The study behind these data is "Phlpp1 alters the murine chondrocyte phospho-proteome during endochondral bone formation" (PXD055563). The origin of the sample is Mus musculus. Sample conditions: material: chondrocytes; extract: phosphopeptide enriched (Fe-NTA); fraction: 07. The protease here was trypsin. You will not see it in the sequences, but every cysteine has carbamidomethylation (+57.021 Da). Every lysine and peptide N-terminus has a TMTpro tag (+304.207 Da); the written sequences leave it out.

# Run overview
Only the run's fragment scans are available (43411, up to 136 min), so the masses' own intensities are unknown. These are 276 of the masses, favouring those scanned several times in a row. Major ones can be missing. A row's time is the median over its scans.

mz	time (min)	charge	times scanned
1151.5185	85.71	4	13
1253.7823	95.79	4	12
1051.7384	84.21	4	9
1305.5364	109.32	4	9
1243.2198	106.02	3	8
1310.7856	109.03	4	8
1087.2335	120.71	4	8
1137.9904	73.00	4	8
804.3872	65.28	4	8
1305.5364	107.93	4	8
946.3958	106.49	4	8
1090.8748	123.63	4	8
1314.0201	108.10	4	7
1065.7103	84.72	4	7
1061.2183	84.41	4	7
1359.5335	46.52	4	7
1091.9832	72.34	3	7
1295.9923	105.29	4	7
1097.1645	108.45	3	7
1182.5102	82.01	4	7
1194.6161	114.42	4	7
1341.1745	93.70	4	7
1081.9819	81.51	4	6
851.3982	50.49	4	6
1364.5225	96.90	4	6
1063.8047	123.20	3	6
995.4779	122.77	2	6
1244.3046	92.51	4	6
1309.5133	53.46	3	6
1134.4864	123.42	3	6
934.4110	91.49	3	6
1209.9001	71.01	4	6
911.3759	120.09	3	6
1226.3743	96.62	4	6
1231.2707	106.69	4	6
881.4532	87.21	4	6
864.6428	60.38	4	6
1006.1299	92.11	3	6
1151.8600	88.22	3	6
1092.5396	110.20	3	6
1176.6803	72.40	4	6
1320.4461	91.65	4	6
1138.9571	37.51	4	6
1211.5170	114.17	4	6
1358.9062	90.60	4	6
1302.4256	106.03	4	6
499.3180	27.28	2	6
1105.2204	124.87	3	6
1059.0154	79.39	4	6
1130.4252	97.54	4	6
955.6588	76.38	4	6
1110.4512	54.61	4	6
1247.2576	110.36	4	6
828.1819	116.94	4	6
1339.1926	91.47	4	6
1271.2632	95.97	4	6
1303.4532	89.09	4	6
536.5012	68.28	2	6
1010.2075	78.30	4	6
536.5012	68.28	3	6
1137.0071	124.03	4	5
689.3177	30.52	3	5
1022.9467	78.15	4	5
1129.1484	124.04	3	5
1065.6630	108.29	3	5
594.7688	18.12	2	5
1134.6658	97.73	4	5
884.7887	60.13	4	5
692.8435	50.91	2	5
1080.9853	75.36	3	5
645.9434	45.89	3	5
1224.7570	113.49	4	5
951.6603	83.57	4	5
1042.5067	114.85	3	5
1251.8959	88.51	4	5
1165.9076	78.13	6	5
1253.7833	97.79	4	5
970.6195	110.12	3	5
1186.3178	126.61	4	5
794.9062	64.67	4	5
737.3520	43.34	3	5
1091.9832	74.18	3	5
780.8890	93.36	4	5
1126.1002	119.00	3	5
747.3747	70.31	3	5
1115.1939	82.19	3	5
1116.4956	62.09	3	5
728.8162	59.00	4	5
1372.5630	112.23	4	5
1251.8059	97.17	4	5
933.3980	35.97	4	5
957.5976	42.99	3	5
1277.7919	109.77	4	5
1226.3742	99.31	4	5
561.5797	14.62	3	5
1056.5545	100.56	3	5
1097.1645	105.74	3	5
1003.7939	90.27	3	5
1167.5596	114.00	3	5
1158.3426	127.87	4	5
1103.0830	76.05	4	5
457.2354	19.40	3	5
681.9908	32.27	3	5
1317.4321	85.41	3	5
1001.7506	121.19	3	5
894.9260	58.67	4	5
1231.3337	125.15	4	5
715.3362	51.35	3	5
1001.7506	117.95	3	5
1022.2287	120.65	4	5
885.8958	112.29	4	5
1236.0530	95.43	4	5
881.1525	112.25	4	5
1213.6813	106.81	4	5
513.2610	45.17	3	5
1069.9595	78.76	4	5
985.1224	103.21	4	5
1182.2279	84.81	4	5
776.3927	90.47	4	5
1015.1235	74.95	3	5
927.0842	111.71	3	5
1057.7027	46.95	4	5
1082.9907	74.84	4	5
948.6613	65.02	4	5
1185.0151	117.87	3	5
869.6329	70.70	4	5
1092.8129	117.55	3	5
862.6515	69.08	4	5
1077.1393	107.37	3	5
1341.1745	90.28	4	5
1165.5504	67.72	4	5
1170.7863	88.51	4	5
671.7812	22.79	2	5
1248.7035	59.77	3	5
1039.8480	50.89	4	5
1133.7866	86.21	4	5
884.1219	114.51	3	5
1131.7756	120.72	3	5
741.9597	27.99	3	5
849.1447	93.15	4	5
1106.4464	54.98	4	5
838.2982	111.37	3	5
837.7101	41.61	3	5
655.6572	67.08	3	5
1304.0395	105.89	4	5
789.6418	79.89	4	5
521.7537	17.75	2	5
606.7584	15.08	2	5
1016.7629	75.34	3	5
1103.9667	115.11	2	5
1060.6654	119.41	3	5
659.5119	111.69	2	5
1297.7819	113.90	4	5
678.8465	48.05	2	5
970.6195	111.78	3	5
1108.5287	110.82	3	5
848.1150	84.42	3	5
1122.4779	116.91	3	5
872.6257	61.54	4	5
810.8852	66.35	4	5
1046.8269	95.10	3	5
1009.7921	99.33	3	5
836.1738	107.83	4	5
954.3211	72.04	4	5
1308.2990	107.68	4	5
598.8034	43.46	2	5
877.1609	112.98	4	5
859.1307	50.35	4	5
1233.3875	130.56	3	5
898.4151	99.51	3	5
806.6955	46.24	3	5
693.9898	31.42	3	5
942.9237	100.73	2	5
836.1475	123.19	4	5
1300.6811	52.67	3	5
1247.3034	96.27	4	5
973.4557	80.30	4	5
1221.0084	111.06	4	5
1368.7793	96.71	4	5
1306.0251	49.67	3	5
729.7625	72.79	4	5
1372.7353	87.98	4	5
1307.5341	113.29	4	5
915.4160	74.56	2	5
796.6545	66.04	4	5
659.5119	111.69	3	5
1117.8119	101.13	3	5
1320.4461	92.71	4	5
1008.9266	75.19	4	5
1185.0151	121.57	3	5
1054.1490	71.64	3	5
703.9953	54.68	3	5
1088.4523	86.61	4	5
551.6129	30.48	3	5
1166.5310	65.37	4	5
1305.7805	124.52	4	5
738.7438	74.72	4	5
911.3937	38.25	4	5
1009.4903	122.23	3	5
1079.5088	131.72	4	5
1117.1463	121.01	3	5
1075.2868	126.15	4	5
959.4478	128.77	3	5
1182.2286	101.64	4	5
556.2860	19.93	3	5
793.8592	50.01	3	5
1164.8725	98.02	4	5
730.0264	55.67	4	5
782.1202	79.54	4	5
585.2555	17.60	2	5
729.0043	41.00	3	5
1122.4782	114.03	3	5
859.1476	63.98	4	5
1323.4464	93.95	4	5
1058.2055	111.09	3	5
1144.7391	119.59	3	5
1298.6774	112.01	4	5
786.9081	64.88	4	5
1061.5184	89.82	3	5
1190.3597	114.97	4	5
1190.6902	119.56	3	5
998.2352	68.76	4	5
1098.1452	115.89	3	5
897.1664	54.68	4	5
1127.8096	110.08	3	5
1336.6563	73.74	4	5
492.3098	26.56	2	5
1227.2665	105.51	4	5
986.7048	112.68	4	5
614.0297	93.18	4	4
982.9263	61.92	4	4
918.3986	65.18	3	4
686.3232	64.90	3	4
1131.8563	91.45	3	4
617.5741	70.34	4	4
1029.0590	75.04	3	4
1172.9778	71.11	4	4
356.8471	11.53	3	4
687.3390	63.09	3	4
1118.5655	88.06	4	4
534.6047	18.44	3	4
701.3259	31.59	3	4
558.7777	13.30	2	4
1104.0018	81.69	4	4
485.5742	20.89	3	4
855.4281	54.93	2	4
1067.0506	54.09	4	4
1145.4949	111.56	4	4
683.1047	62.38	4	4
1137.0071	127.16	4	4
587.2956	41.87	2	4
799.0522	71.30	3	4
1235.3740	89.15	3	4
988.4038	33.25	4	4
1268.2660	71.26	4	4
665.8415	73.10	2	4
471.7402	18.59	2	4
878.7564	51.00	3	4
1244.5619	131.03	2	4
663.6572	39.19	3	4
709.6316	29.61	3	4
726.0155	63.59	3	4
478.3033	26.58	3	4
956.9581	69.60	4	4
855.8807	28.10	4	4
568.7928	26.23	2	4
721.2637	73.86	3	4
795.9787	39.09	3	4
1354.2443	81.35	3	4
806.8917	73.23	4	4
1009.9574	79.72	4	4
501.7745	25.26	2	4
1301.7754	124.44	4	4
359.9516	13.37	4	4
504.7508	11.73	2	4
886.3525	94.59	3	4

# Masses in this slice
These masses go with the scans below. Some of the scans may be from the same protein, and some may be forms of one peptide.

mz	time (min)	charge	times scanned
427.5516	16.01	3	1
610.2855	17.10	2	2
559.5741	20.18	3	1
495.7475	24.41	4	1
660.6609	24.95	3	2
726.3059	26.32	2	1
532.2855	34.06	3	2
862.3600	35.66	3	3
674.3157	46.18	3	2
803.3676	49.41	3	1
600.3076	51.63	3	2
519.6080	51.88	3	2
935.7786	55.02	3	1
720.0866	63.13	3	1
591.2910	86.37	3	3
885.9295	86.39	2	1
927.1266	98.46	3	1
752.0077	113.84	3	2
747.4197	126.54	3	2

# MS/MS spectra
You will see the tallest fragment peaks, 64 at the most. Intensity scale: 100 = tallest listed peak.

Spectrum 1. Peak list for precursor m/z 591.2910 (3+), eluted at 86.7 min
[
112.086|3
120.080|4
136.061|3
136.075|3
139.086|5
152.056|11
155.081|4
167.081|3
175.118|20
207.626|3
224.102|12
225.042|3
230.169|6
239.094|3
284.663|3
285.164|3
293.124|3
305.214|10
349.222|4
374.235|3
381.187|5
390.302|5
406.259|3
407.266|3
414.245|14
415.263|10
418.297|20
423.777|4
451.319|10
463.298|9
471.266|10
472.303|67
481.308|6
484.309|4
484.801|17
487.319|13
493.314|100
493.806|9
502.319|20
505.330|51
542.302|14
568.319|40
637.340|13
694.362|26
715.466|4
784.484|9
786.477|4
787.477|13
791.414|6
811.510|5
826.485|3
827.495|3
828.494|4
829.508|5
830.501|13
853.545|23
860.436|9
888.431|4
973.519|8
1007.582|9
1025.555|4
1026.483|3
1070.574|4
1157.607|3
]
Identified fragments: 175.118: y1, 414.245: y4, 207.626: y4(2+), 471.266: y5, 568.319: y6, 284.663: y6(2+), 418.297: b1, 505.330: b2, 715.466: b4, 637.340: y7-H3PO4, 694.362: y8-H3PO4, 791.414: y9-H3PO4, 487.319: b2-H2O, 784.484: b5-H3PO4, 390.302: a1, 112.086: imm R-NH3, 305.214: cleaved tag, 285.164: y6(2+)+i
Top candidate: LSPLS[Phospho]PGS[Phospho]PGPAAR as its M+1 isotope - 0.70
Source protein: Zinc finger protein AEBP2 (Aebp2, Q9Z248), if the peptide is right

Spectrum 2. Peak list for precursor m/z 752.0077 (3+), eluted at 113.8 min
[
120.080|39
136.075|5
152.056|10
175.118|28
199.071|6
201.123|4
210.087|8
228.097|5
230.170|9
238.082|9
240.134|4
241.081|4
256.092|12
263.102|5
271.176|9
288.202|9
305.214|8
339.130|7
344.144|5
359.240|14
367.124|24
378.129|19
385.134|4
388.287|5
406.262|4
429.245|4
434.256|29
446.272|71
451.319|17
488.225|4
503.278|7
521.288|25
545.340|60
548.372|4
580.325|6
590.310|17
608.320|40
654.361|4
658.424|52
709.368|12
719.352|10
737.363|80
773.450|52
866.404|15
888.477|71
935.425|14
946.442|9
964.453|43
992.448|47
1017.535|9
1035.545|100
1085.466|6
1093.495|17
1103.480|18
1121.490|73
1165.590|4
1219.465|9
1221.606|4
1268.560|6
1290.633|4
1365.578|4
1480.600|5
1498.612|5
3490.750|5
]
Identified fragments: 175.118: y1, 288.202: y2, 359.240: y3, 446.272: y4, 545.340: y5, 658.424: y6, 773.450: y7, 888.477: y8, 1035.545: y9, 1221.606: y11, 434.256: b1, 521.288: b2, 608.320: b3, 737.363: b4, 866.404: b5, 1219.465: b8, 271.176: y2-NH3, 429.245: y4-NH3, 1017.535: y9-H2O, 1290.633: y12-H3PO4, 503.278: b2-H2O, 590.310: b3-H2O, 935.425: b6-H3PO4, 992.448: b7-H3PO4, 1121.490: b8-H3PO4, 1268.560: b9-H3PO4, 1498.612: b11-H3PO4, 406.262: a1, 580.325: a3, 709.368: a4, 719.352: precursor-H3PO4(3+), 263.102: internal-FD, 344.144: internal-DDL, 378.129: internal-FDD, 120.080: imm F, 305.214: cleaved tag
Top candidate: ESSEES[Phospho]GEFDDLVSALR - 0.99
Source protein: Disheveled-associated activator of morphogenesis 1 (Daam1, Q8BPM0)

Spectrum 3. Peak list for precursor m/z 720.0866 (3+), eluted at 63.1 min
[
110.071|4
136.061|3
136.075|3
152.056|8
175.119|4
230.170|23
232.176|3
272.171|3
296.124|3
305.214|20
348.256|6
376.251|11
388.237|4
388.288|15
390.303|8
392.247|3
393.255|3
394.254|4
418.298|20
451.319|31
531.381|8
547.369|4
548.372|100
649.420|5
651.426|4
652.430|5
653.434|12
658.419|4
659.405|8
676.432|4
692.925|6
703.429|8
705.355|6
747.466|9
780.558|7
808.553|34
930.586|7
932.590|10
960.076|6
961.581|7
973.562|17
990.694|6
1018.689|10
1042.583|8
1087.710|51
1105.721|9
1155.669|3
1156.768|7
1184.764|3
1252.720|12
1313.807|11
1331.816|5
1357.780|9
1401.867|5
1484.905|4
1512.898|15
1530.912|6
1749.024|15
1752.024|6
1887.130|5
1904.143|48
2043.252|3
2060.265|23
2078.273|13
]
Identified fragments: 451.319: y1, 548.372: y2, 676.432: y3, 747.466: y4, 973.562: y6, 376.251: b1, 808.553: b2, 1018.689: b4, 658.419: y3-H2O, 659.405: y3-NH3, 1042.583: y7-H3PO4, 1155.669: y8-H3PO4, 1252.720: y9-H3PO4, 1087.710: b5-H3PO4, 1184.764: b6-H3PO4, 1313.807: b7-H3PO4, 692.925: b8-H3PO4(2+), 1512.898: b9-H3PO4, 348.256: a1, 780.558: a2, 990.694: a4, 305.214: cleaved tag
Top candidate: AKPLS[Phospho]PEAQPK - 0.99
Source protein: RNA-binding protein 33 (Rbm33, Q9CXK9)

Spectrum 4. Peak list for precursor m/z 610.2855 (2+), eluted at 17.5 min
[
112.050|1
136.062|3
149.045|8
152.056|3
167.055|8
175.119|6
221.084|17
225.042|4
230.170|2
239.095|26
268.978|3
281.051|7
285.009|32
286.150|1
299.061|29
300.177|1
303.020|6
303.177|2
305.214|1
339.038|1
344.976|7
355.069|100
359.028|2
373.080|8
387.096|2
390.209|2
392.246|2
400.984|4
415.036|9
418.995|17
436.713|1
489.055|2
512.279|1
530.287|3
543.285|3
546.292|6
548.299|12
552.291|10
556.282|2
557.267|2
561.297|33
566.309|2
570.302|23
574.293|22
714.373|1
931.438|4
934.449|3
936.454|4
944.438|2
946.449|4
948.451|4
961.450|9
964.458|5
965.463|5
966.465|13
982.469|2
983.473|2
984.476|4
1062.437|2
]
Identified fragments: 175.119: y1, 303.177: y2, 390.209: y3, 574.293: y5, 392.246: b1, 286.150: y2-NH3, 556.282: y5-H2O, 557.267: y5-NH3, 548.299: b3-H3PO4, 561.297: precursor-H3PO4(2+), 305.214: cleaved tag
Top candidate: SSS[Phospho]PSSQR - 0.85; else SS[Phospho]SPSSQR - 0.10
The doubt is over which residue is modified.
Source protein: Lamina-associated polypeptide 2, isoforms alpha/zeta (Tmpo, Q61033)

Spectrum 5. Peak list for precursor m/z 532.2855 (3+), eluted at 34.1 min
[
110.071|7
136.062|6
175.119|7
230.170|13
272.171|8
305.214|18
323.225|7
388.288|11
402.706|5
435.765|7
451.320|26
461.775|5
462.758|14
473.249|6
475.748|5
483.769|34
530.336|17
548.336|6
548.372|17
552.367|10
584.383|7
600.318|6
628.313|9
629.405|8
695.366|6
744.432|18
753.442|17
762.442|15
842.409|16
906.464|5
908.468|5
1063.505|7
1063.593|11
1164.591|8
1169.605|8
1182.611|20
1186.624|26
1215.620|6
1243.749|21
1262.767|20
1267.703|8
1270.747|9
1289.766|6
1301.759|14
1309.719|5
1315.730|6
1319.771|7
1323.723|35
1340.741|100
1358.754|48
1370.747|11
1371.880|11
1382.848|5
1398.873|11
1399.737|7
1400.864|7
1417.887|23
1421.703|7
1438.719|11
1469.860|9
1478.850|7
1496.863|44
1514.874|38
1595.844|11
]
Identified fragments: 451.320: y1, 552.367: y2, 753.442: y4, 628.313: b2, 842.409: b4, 530.336: b2-H3PO4, 629.405: b3-H3PO4, 744.432: b4-H3PO4, 600.318: a2, 305.214: cleaved tag
Top candidate: RS[Phospho]VDSNTK - 0.90
Source protein: NK-tumor recognition protein (Nktr, P30415)

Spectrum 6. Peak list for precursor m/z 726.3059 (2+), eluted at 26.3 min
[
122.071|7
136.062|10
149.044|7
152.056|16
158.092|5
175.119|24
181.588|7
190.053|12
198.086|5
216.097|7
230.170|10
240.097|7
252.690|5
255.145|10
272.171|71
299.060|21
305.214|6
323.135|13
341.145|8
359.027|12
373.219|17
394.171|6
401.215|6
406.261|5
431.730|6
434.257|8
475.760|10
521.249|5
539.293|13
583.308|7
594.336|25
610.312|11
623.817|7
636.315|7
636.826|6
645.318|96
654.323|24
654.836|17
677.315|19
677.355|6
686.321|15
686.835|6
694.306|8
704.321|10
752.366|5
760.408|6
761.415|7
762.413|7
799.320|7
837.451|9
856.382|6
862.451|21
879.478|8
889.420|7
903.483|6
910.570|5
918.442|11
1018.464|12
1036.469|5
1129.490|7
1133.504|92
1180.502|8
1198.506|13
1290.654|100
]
Identified fragments: 175.119: y1, 272.171: y2, 401.215: y3, 704.321: y6, 434.257: b1, 158.092: y1-NH3, 255.145: y2-NH3, 406.261: a1, 677.315: precursor-H3PO4(2+), 694.306: precursor-CH4SO(2+), 305.214: cleaved tag
Top candidate: EM[Oxidation]S[Phospho]SSEEPR - 0.75; else EM[Oxidation]SS[Phospho]SEEPR - 0.10; else EM[Oxidation]SSS[Phospho]EEPR - 0.10
The doubt is over which residue is modified.
Source protein: NK-tumor recognition protein (Nktr, P30415)

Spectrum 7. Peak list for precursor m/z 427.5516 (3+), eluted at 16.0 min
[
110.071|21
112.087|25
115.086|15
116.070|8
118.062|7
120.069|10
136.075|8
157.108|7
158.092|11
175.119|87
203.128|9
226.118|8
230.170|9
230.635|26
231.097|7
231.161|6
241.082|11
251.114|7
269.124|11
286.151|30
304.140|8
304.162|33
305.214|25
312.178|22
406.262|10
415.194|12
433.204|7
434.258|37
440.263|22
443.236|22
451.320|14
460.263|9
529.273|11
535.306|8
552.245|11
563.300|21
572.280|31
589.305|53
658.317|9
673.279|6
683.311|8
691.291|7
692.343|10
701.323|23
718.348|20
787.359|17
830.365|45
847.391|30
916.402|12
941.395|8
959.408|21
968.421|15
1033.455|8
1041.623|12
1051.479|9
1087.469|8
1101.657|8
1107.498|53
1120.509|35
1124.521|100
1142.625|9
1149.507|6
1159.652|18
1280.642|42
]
Identified fragments: 175.119: y1, 304.162: y2, 460.263: y3, 230.635: y3(2+), 589.305: y4, 718.348: y5, 847.391: y6, 434.258: b1, 563.300: b2, 692.343: b3, 157.108: y1-H2O, 158.092: y1-NH3, 286.151: y2-H2O, 443.236: y3-NH3, 572.280: y4-NH3, 701.323: y5-NH3, 830.365: y6-NH3, 415.194: y6-H2O(2+), 406.262: a1, 535.306: a2, 1280.642: precursor, 112.087: imm R-NH3, 305.214: cleaved tag
Top candidate: EEEERER - 0.99
Source protein: PAX3- and PAX7-binding protein 1 (Paxbp1, P58501) (or a close relative)

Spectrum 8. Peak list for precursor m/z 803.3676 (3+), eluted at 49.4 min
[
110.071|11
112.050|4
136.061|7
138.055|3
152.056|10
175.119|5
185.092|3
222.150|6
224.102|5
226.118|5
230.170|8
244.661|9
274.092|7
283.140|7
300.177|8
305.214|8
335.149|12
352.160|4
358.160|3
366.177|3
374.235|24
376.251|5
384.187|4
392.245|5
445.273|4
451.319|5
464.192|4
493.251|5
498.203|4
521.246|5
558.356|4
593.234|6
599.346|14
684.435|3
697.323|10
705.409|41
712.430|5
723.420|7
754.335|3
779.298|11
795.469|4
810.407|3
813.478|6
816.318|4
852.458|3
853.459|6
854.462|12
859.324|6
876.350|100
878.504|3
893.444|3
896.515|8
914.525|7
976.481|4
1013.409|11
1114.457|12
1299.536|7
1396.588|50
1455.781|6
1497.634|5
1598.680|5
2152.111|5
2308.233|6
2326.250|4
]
Identified fragments: 175.119: y1, 335.149: y2, 464.192: y3, 593.234: y4, 779.298: y6, 876.350: y7, 1013.409: y8, 1114.457: y9, 1299.536: y11, 1396.588: y12, 1497.634: y13, 1598.680: y14, 697.323: b3, 810.407: b4, 859.324: y7-NH3, 498.203: y8-H2O(2+), 599.346: b3-H3PO4, 712.430: b4-H3PO4, 813.478: b5-H3PO4, 893.444: b5-H2O, 914.525: b6-H3PO4, 226.118: internal-PQ, 283.140: internal-PGQ, 384.187: internal-TPGQ, 521.246: internal-PGQTH, 110.071: imm H, 305.214: cleaved tag
Top candidate: S[Phospho]PQLTTPGQTHPGEEECR - 0.99
Source protein: Histone-lysine N-methyltransferase SETD5 (Setd5, Q5XJV7)

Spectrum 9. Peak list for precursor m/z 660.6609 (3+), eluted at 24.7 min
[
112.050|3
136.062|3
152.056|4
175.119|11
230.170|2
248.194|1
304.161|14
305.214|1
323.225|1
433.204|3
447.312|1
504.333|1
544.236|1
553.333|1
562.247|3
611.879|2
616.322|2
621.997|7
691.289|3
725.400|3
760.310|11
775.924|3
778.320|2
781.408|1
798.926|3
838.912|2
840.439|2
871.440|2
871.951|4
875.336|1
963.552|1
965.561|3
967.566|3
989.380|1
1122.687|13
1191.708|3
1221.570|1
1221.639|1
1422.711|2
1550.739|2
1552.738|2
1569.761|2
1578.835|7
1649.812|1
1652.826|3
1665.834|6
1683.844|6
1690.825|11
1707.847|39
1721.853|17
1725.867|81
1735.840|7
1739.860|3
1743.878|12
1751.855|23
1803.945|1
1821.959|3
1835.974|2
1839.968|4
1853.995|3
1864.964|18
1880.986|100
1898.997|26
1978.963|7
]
Identified fragments: 175.119: y1, 304.161: y2, 433.204: y3, 562.247: y4, 691.289: y5, 447.312: b2(2+), 504.333: b3(2+), 1122.687: b4, 838.912: b8(2+), 544.236: y4-H2O, 760.310: y6-H3PO4, 875.336: y7-H3PO4, 989.380: y8-H3PO4, 553.333: b4-NH3(2+), 1191.708: b5-H3PO4, 725.400: b7-H3PO4(2+), 1578.835: b8-H3PO4, 305.214: cleaved tag
Top candidate: KRNDS[Phospho]EEEER - 0.99
Source protein: PAX3- and PAX7-binding protein 1 (Paxbp1, P58501)

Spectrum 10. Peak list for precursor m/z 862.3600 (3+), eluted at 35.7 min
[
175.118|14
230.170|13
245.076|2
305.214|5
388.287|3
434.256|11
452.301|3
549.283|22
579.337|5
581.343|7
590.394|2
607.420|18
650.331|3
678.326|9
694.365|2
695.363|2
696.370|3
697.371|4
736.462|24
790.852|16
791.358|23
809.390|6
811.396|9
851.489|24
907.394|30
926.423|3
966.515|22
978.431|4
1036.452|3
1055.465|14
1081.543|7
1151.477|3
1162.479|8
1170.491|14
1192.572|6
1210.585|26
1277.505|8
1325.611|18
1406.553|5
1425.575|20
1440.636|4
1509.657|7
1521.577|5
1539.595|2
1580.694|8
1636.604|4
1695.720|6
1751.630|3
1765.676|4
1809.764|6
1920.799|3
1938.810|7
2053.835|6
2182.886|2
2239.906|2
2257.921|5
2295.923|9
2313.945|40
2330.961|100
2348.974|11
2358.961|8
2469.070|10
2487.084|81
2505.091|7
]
Identified fragments: 175.118: y1, 607.420: y2, 736.462: y3, 851.489: y4, 966.515: y5, 1081.543: y6, 1210.585: y7, 1325.611: y8, 1440.636: y9, 434.256: b1, 549.283: b2, 678.326: b3, 907.394: b5, 978.431: b6, 590.394: y2-NH3, 1192.572: y7-H2O, 1509.657: y10-H3PO4, 1580.694: y11-H3PO4, 790.852: y11-H3PO4(2+), 1695.720: y12-H3PO4, 1809.764: y13-H3PO4, 1938.810: y14-H3PO4, 2053.835: y15-H3PO4, 1162.479: b8-H3PO4, 1277.505: b9-H3PO4, 1406.553: b10-H3PO4, 1521.577: b11-H3PO4, 1636.604: b12-H3PO4, 1751.630: b13-H3PO4, 650.331: a3, 245.076: internal-DE, 305.214: cleaved tag, 791.358: y11-H3PO4(2+)+i
Top candidate: EDENDAS[Phospho]DDEDDDEKR - 0.99
Source protein: PAX3- and PAX7-binding protein 1 (Paxbp1, P58501)

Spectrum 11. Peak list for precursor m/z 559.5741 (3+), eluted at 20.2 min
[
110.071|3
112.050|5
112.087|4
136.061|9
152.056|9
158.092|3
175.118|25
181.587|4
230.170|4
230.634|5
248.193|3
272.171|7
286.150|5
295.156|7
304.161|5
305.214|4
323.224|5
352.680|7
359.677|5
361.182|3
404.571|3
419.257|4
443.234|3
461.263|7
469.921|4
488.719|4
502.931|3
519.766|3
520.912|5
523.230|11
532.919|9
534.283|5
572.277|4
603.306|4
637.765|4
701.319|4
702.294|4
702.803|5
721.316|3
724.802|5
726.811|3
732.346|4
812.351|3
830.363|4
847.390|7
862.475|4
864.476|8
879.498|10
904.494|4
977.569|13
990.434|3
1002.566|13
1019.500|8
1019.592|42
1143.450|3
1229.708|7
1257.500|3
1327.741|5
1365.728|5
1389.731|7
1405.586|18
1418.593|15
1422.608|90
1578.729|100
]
Against scan 7, this peptide measures about 396.07 Da heavier. Shared peaks include scan 7's y1, y2, y3(2+) and y6.
Identified fragments: 175.118: y1, 304.161: y2, 230.634: y3(2+), 295.156: y4(2+), 359.677: y5(2+), 847.390: y6, 488.719: y7(2+), 419.257: b1, 534.283: b2, 158.092: y1-NH3, 286.150: y2-H2O, 443.234: y3-NH3, 572.277: y4-NH3, 701.319: y5-NH3, 830.363: y6-NH3, 523.230: y8-H3PO4(2+), 603.306: b3-H3PO4, 732.346: b4-H3PO4, 990.434: b6-H3PO4, 112.087: imm R-NH3, 305.214: cleaved tag
Top candidate: NDS[Phospho]EEEERER - 0.99
Source protein: PAX3- and PAX7-binding protein 1 (Paxbp1, P58501)

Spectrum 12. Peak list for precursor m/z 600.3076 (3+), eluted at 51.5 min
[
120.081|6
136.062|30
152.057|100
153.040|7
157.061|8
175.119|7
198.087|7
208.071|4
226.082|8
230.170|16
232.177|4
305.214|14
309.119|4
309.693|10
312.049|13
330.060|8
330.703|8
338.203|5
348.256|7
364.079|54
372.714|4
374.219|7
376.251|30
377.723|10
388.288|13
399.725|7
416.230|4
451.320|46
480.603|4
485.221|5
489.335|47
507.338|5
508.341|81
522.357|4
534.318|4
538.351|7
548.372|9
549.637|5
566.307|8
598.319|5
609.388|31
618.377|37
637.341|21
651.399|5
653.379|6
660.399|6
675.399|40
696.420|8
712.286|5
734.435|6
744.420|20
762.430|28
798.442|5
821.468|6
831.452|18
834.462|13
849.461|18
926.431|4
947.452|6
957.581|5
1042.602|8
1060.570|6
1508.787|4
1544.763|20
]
Identified fragments: 451.320: y1, 508.341: y2, 609.388: y3, 696.420: y4, 376.251: b1, 489.335: b2, 618.377: b3, 675.399: b4, 762.430: b5, 849.461: b6, 744.420: b5-H2O, 831.452: b6-H2O, 348.256: a1, 734.435: a5, 821.468: a6, 305.214: cleaved tag
Top candidate: AIEGSSSS[Phospho]STGK - 0.65; else AIEGSSS[Phospho]SSTGK - 0.30
The doubt is over which residue is modified.
Source protein: Ribosomal biogenesis protein LAS1L (Las1l, A2BE28)

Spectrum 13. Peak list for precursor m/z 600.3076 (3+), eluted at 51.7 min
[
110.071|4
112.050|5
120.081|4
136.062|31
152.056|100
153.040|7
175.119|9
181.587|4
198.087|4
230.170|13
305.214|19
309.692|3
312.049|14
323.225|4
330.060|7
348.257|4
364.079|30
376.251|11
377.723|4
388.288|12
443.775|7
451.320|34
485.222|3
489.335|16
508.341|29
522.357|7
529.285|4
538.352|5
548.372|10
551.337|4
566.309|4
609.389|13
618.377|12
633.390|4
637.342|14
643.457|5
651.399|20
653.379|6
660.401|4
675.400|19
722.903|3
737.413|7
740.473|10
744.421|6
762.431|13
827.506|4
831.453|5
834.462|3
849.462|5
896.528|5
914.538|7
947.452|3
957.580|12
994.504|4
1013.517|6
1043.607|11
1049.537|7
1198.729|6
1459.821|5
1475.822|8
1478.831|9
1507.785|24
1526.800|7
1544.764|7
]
Identified fragments: 451.320: y1, 508.341: y2, 609.389: y3, 376.251: b1, 489.335: b2, 618.377: b3, 675.400: b4, 762.431: b5, 849.462: b6, 744.421: b5-H2O, 831.453: b6-H2O, 348.257: a1, 305.214: cleaved tag
Top candidate: AIEGSSSS[Phospho]STGK - 0.35; else AIEGSSSSS[Phospho]TGK - 0.35; else AIEGSSS[Phospho]SSTGK - 0.25
The doubt is over which residue is modified.
Source protein: Ribosomal biogenesis protein LAS1L (Las1l, A2BE28)

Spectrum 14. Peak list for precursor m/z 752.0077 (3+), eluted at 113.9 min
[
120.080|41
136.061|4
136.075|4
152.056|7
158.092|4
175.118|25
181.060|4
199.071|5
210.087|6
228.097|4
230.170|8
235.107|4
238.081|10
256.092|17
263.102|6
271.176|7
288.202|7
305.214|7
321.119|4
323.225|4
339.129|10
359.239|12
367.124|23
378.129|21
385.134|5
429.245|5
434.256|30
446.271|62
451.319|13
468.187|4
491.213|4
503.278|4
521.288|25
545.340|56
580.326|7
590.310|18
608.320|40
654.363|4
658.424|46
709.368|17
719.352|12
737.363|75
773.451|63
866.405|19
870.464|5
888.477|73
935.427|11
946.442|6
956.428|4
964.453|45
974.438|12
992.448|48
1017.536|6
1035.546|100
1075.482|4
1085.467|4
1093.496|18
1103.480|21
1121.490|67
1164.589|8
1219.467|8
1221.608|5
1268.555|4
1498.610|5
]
The same precursor as scan 2 and at about the same time. Recurring here: that scan's y3, y4, y5, y6, y7, y8, y9 and y11.
Identified fragments: 175.118: y1, 288.202: y2, 359.239: y3, 446.271: y4, 545.340: y5, 658.424: y6, 773.451: y7, 888.477: y8, 1035.546: y9, 1164.589: y10, 1221.608: y11, 434.256: b1, 521.288: b2, 608.320: b3, 737.363: b4, 866.405: b5, 1219.467: b8, 158.092: y1-NH3, 271.176: y2-NH3, 429.245: y4-NH3, 870.464: y8-H2O, 1017.536: y9-H2O, 503.278: b2-H2O, 590.310: b3-H2O, 935.427: b6-H3PO4, 992.448: b7-H3PO4, 1121.490: b8-H3PO4, 1268.555: b9-H3PO4, 1498.610: b11-H3PO4, 580.326: a3, 709.368: a4, 719.352: precursor-H3PO4(3+), 235.107: internal-FD-CO, 263.102: internal-FD, 378.129: internal-FDD, 491.213: internal-FDDL, 120.080: imm F, 305.214: cleaved tag
Top candidate: ESSEES[Phospho]GEFDDLVSALR - 0.99
Source protein: Disheveled-associated activator of morphogenesis 1 (Daam1, Q8BPM0)

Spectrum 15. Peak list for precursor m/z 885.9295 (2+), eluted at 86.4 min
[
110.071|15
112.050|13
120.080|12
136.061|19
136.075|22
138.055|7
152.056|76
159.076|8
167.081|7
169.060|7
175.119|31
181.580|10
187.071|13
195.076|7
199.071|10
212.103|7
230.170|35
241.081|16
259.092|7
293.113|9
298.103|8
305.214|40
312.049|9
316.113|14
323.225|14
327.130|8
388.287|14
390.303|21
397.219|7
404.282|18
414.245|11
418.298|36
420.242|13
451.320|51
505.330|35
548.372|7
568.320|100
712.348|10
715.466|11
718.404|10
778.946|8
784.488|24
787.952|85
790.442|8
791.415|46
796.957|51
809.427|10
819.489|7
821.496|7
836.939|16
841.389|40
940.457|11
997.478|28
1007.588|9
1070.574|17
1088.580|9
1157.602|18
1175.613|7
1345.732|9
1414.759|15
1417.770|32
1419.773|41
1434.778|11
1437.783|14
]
Identified fragments: 175.119: y1, 414.245: y4, 568.320: y6, 418.298: b1, 505.330: b2, 715.466: b4, 397.219: y4-NH3, 791.415: y9-H3PO4, 784.488: b5-H3PO4, 390.303: a1, 836.939: precursor-H3PO4(2+), 305.214: cleaved tag
Top candidate: LSPLS[Phospho]PGS[Phospho]PGPAAR - 0.99
Source protein: Zinc finger protein AEBP2 (Aebp2, Q9Z248)

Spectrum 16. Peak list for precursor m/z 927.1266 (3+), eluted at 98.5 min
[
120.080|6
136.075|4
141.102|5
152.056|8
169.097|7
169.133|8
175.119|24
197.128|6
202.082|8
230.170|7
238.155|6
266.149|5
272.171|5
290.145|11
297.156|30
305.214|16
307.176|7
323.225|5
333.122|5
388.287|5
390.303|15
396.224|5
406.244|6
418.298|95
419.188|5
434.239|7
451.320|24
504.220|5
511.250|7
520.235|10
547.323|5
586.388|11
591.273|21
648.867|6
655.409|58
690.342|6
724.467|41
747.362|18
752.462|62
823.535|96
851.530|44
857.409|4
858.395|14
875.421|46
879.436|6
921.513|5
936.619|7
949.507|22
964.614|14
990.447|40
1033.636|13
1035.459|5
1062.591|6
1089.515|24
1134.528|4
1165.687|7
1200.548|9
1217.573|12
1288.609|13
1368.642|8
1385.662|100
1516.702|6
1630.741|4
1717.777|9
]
Identified fragments: 175.119: y1, 290.145: y2, 419.188: y3, 520.235: y4, 591.273: y5, 690.342: y6, 747.362: y7, 875.421: y8, 990.447: y9, 1089.515: y10, 1217.573: y11, 1288.609: y12, 1385.662: y13, 1516.702: y14, 1630.741: y15, 1717.777: y16, 418.298: b1, 586.388: b3, 949.507: b6, 1062.591: b7, 857.409: y8-H2O, 858.395: y8-NH3, 1200.548: y11-NH3, 1368.642: y13-NH3, 655.409: b4-H3PO4, 752.462: b5-H3PO4, 851.530: b6-H3PO4, 964.614: b7-H3PO4, 1165.687: b9-H3PO4, 390.303: a1, 921.513: a6, 141.102: internal-PA-CO, 169.097: internal-PA, 169.133: internal-PV-CO, 197.128: internal-PV, 202.082: internal-SN, 297.156: internal-PAQ, 333.122: internal-SNM, 396.224: internal-PAQV, 511.250: internal-PAQVD, 305.214: cleaved tag
Top candidate: LPAS[Phospho]PVISNMPAQVDQGVATEDR - 0.99
Source protein: SH3 domain-binding protein 1 (Sh3bp1, P55194)

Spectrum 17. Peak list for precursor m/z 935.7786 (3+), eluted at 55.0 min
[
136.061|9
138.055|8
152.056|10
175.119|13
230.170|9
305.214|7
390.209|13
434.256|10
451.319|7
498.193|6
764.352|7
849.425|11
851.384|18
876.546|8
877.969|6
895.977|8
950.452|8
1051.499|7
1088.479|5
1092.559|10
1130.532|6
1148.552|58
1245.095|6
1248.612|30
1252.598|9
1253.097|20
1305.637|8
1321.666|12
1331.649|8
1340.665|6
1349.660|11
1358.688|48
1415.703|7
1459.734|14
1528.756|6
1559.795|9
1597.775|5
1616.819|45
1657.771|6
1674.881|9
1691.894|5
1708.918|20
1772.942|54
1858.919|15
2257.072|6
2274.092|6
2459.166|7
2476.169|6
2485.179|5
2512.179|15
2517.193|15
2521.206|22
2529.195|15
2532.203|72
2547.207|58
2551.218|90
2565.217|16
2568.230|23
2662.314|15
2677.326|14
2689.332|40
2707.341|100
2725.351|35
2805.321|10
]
Identified fragments: 175.119: y1, 390.209: y3, 764.352: y7, 851.384: y8, 950.452: y9, 1051.499: y10, 1148.552: y11, 1358.688: y13, 1459.734: y14, 434.256: b1, 849.425: b5, 1092.559: b7, 1657.771: b12, 1130.532: y11-H2O, 1528.756: y15-H3PO4, 1858.919: y18-H3PO4, 2274.092: y22-H3PO4, 1248.612: b9-H3PO4, 1349.660: b10-H3PO4, 1559.795: b12-H3PO4, 2805.321: precursor, 305.214: cleaved tag
Top candidate: EQGTESRSS[Phospho]TPLPTVSSSAENTR - 0.50; else EQGTESRS[Phospho]STPLPTVSSSAENTR - 0.20; else EQGTESRSST[Phospho]PLPTVSSSAENTR - 0.20
The doubt is over which residue is modified.
Source protein: Lamina-associated polypeptide 2, isoforms alpha/zeta (Tmpo, Q61033)

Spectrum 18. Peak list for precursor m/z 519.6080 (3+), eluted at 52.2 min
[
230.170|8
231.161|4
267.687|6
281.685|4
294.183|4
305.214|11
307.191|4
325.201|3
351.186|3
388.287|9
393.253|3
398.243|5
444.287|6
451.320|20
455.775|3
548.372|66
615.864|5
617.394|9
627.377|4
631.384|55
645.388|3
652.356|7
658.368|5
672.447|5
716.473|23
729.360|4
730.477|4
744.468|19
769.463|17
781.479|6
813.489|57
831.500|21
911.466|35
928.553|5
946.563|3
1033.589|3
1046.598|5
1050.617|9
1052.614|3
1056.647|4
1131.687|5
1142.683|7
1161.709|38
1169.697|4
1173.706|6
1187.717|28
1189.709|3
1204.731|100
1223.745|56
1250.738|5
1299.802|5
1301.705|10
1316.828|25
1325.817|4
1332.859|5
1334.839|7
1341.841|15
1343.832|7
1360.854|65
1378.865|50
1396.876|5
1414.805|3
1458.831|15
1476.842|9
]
Identified fragments: 451.320: y1, 548.372: y2, 231.161: b1(2+), 281.685: b2(2+), 729.360: b3, 617.394: y3-H3PO4, 730.477: y4-H3PO4, 631.384: b3-H3PO4, 744.468: b4-H3PO4, 911.466: b5-H3PO4, 305.214: cleaved tag
Top candidate: RTS[Phospho]IS[Phospho]PK - 0.90; else RT[Phospho]SIS[Phospho]PK - 0.05
The doubt is over which residue is modified.
Source protein: NK-tumor recognition protein (Nktr, P30415)

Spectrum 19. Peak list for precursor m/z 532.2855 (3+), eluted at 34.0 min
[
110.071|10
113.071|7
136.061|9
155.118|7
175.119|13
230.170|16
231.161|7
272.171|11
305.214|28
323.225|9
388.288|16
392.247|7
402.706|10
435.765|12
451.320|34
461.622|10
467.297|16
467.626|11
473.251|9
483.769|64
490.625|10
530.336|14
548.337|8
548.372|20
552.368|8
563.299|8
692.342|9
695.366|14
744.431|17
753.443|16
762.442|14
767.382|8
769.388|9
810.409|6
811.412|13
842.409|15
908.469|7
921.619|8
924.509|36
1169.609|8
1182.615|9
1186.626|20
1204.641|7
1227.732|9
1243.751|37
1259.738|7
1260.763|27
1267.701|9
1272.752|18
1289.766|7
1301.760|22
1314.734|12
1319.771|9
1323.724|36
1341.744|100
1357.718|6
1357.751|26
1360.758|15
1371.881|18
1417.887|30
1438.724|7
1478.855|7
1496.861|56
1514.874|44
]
Same precursor as scan 5 and at about the same time. Recurring here: that scan's b4, y1, y2 and y4.
Identified fragments: 451.320: y1, 552.368: y2, 753.443: y4, 231.161: b1(2+), 842.409: b4, 530.336: b2-H3PO4, 744.431: b4-H3PO4, 305.214: cleaved tag
Top candidate: RS[Phospho]VDSNTK - 0.90
Source protein: NK-tumor recognition protein (Nktr, P30415)

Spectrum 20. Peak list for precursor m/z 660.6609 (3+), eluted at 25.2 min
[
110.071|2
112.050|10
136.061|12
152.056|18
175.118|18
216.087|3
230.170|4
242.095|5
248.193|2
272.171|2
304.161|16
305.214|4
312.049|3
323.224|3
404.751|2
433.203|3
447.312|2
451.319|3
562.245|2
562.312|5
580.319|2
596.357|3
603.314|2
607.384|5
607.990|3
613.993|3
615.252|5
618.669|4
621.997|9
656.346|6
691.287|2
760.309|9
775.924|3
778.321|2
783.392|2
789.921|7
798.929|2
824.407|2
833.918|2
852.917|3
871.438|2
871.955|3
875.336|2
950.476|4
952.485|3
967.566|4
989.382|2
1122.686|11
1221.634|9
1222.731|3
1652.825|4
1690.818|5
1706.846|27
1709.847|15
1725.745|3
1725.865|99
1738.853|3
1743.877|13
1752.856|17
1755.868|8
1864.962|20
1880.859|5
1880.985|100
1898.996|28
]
The same precursor as scan 9 and at about the same time. The peaks in common include scan 9's b2(2+), b4, y1, y2, y3, y4 and y5.
Identified fragments: 175.118: y1, 304.161: y2, 433.203: y3, 562.245: y4, 691.287: y5, 447.312: b2(2+), 1122.686: b4, 760.309: y6-H3PO4, 875.336: y7-H3PO4, 989.382: y8-H3PO4, 596.357: b5-H3PO4(2+), 789.921: b8-H3PO4(2+), 305.214: cleaved tag
Top candidate: KRNDS[Phospho]EEEER - 0.90
Source protein: PAX3- and PAX7-binding protein 1 (Paxbp1, P58501)

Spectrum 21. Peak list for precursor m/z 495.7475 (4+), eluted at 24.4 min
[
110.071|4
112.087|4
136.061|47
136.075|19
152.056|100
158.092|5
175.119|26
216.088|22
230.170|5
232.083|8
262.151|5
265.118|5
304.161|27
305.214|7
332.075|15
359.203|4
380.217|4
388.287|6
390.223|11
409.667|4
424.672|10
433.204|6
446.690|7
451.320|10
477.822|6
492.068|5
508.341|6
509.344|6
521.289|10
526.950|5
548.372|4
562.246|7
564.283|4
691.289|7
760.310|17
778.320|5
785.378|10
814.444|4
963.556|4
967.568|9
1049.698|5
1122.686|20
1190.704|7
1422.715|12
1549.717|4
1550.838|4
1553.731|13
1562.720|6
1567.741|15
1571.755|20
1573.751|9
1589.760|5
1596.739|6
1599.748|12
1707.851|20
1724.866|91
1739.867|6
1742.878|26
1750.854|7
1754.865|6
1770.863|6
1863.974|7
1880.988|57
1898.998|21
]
Same neutral mass as scan 9, in a different charge state and at about the same time. The peaks in common include scan 9's b4, y1, y2, y3, y4 and y5.
Identified fragments: 175.119: y1, 304.161: y2, 433.204: y3, 562.246: y4, 691.289: y5, 1122.686: b4, 158.092: y1-NH3, 760.310: y6-H3PO4, 112.087: imm R-NH3, 305.214: cleaved tag
Top candidate: KRNDS[Phospho]EEEER - 0.99
Source protein: PAX3- and PAX7-binding protein 1 (Paxbp1, P58501)

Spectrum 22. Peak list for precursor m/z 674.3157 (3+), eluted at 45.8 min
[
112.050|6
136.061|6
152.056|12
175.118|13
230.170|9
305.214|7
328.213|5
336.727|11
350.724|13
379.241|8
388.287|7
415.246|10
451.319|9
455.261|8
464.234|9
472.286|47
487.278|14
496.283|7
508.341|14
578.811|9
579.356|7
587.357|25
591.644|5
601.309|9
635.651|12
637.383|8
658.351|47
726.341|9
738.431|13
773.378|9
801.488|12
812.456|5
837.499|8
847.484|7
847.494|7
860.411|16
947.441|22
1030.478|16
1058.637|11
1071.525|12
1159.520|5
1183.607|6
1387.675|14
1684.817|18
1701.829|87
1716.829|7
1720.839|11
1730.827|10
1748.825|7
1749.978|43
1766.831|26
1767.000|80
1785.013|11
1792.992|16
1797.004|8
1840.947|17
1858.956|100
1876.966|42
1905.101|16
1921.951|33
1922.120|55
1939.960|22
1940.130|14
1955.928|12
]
Identified fragments: 175.118: y1, 472.286: y4, 658.351: y6, 773.378: y7, 860.411: y8, 947.441: y9, 464.234: b5(2+), 455.261: y4-NH3, 1030.478: y10-CH4SO, 1159.520: y11-CH4SO, 587.357: b3-H3PO4, 350.724: b4-H3PO4(2+), 415.246: b5-H3PO4(2+), 726.341: b11-H3PO4(2+), 305.214: cleaved tag
Top candidate: RGS[Phospho]LEM[Oxidation]SSDGEPLSR - 0.99
Source protein: Zinc finger protein AEBP2 (Aebp2, Q9Z248)

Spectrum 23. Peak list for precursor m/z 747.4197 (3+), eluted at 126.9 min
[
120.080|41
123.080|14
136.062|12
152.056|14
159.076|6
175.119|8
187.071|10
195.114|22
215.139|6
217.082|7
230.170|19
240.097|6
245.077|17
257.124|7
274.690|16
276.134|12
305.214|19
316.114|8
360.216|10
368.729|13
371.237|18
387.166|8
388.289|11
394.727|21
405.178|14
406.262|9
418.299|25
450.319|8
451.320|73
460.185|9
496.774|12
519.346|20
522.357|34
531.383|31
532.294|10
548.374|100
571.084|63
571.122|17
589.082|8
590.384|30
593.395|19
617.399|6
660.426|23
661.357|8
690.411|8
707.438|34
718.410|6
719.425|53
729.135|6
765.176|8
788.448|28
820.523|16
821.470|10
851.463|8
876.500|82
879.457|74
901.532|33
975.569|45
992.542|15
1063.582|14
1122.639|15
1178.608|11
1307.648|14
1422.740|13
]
Identified fragments: 451.320: y1, 522.357: y2, 593.395: y3, 707.438: y4, 820.523: y5, 406.262: b1, 519.346: b2, 590.384: b3, 719.425: b4, 879.457: b5, 992.542: b6, 1063.582: b7, 1178.608: b8, 1307.648: b9, 690.411: y4-NH3, 851.463: a5, 257.124: internal-NAA, 316.114: internal-ADE, 460.185: internal-CLAD, 305.214: cleaved tag
Top candidate: TIAECLADELINAAK - 0.99
Source protein: Small ribosomal subunit protein uS7 (Rps5, P97461)

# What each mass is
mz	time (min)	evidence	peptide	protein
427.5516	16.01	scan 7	EEEERER	Paxbp1 (or a close relative)
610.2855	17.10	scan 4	SSS[Phospho]PSSQR (site uncertain)	Tmpo
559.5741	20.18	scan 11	NDS[Phospho]EEEERER	Paxbp1
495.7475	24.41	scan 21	KRNDS[Phospho]EEEER	Paxbp1
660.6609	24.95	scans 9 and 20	KRNDS[Phospho]EEEER	Paxbp1
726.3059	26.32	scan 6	EM[Oxidation]S[Phospho]SSEEPR (site uncertain)	Nktr
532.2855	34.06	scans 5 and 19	RS[Phospho]VDSNTK	Nktr
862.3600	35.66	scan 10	EDENDAS[Phospho]DDEDDDEKR	Paxbp1
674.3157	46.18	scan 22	RGS[Phospho]LEM[Oxidation]SSDGEPLSR	Aebp2
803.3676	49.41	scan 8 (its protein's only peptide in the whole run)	S[Phospho]PQLTTPGQTHPGEEECR	Setd5 (rests on one peptide)
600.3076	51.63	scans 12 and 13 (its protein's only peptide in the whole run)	AIEGSSSS[Phospho]STGK (site uncertain)	Las1l (rests on one peptide)
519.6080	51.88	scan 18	RTS[Phospho]IS[Phospho]PK (site uncertain)	Nktr
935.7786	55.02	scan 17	EQGTESRSS[Phospho]TPLPTVSSSAENTR (site uncertain)	Tmpo
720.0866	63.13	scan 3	AKPLS[Phospho]PEAQPK	Rbm33
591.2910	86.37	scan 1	LSPLS[Phospho]PGS[Phospho]PGPAAR as its M+1 isotope (uncertain)	Aebp2, if the peptide is right
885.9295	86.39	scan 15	LSPLS[Phospho]PGS[Phospho]PGPAAR	Aebp2
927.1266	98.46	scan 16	LPAS[Phospho]PVISNMPAQVDQGVATEDR	Sh3bp1
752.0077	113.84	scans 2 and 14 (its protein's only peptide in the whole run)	ESSEES[Phospho]GEFDDLVSALR	Daam1 (rests on one peptide)
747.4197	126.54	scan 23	TIAECLADELINAAK	Rps5

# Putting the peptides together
- Scans 4 and 17: 2 peptides of Lamina-associated polypeptide 2, isoforms alpha/zeta (Tmpo, Q61033). These scans cover residues 150-172 and 289-296 of its 693 residues.
- Scans 5, 6, 18 and 19: 3 peptides of NK-tumor recognition protein (Nktr, P30415). These scans cover residues 241-249, 269-276 and 561-567 of its 1453 residues.
- Scans 7, 9, 10, 11, 20 and 21: 4 peptides of PAX3- and PAX7-binding protein 1 (Paxbp1, P58501). These scans cover residues 12-23 and 258-273 of its 919 residues. 1 of the peptides could also come from a close relative.
- Scans 15 and 22: 2 peptides of Zinc finger protein AEBP2 (Aebp2, Q9Z248). These scans cover residues 17-30 and 197-211 of its 504 residues. Scan 1 may belong here too.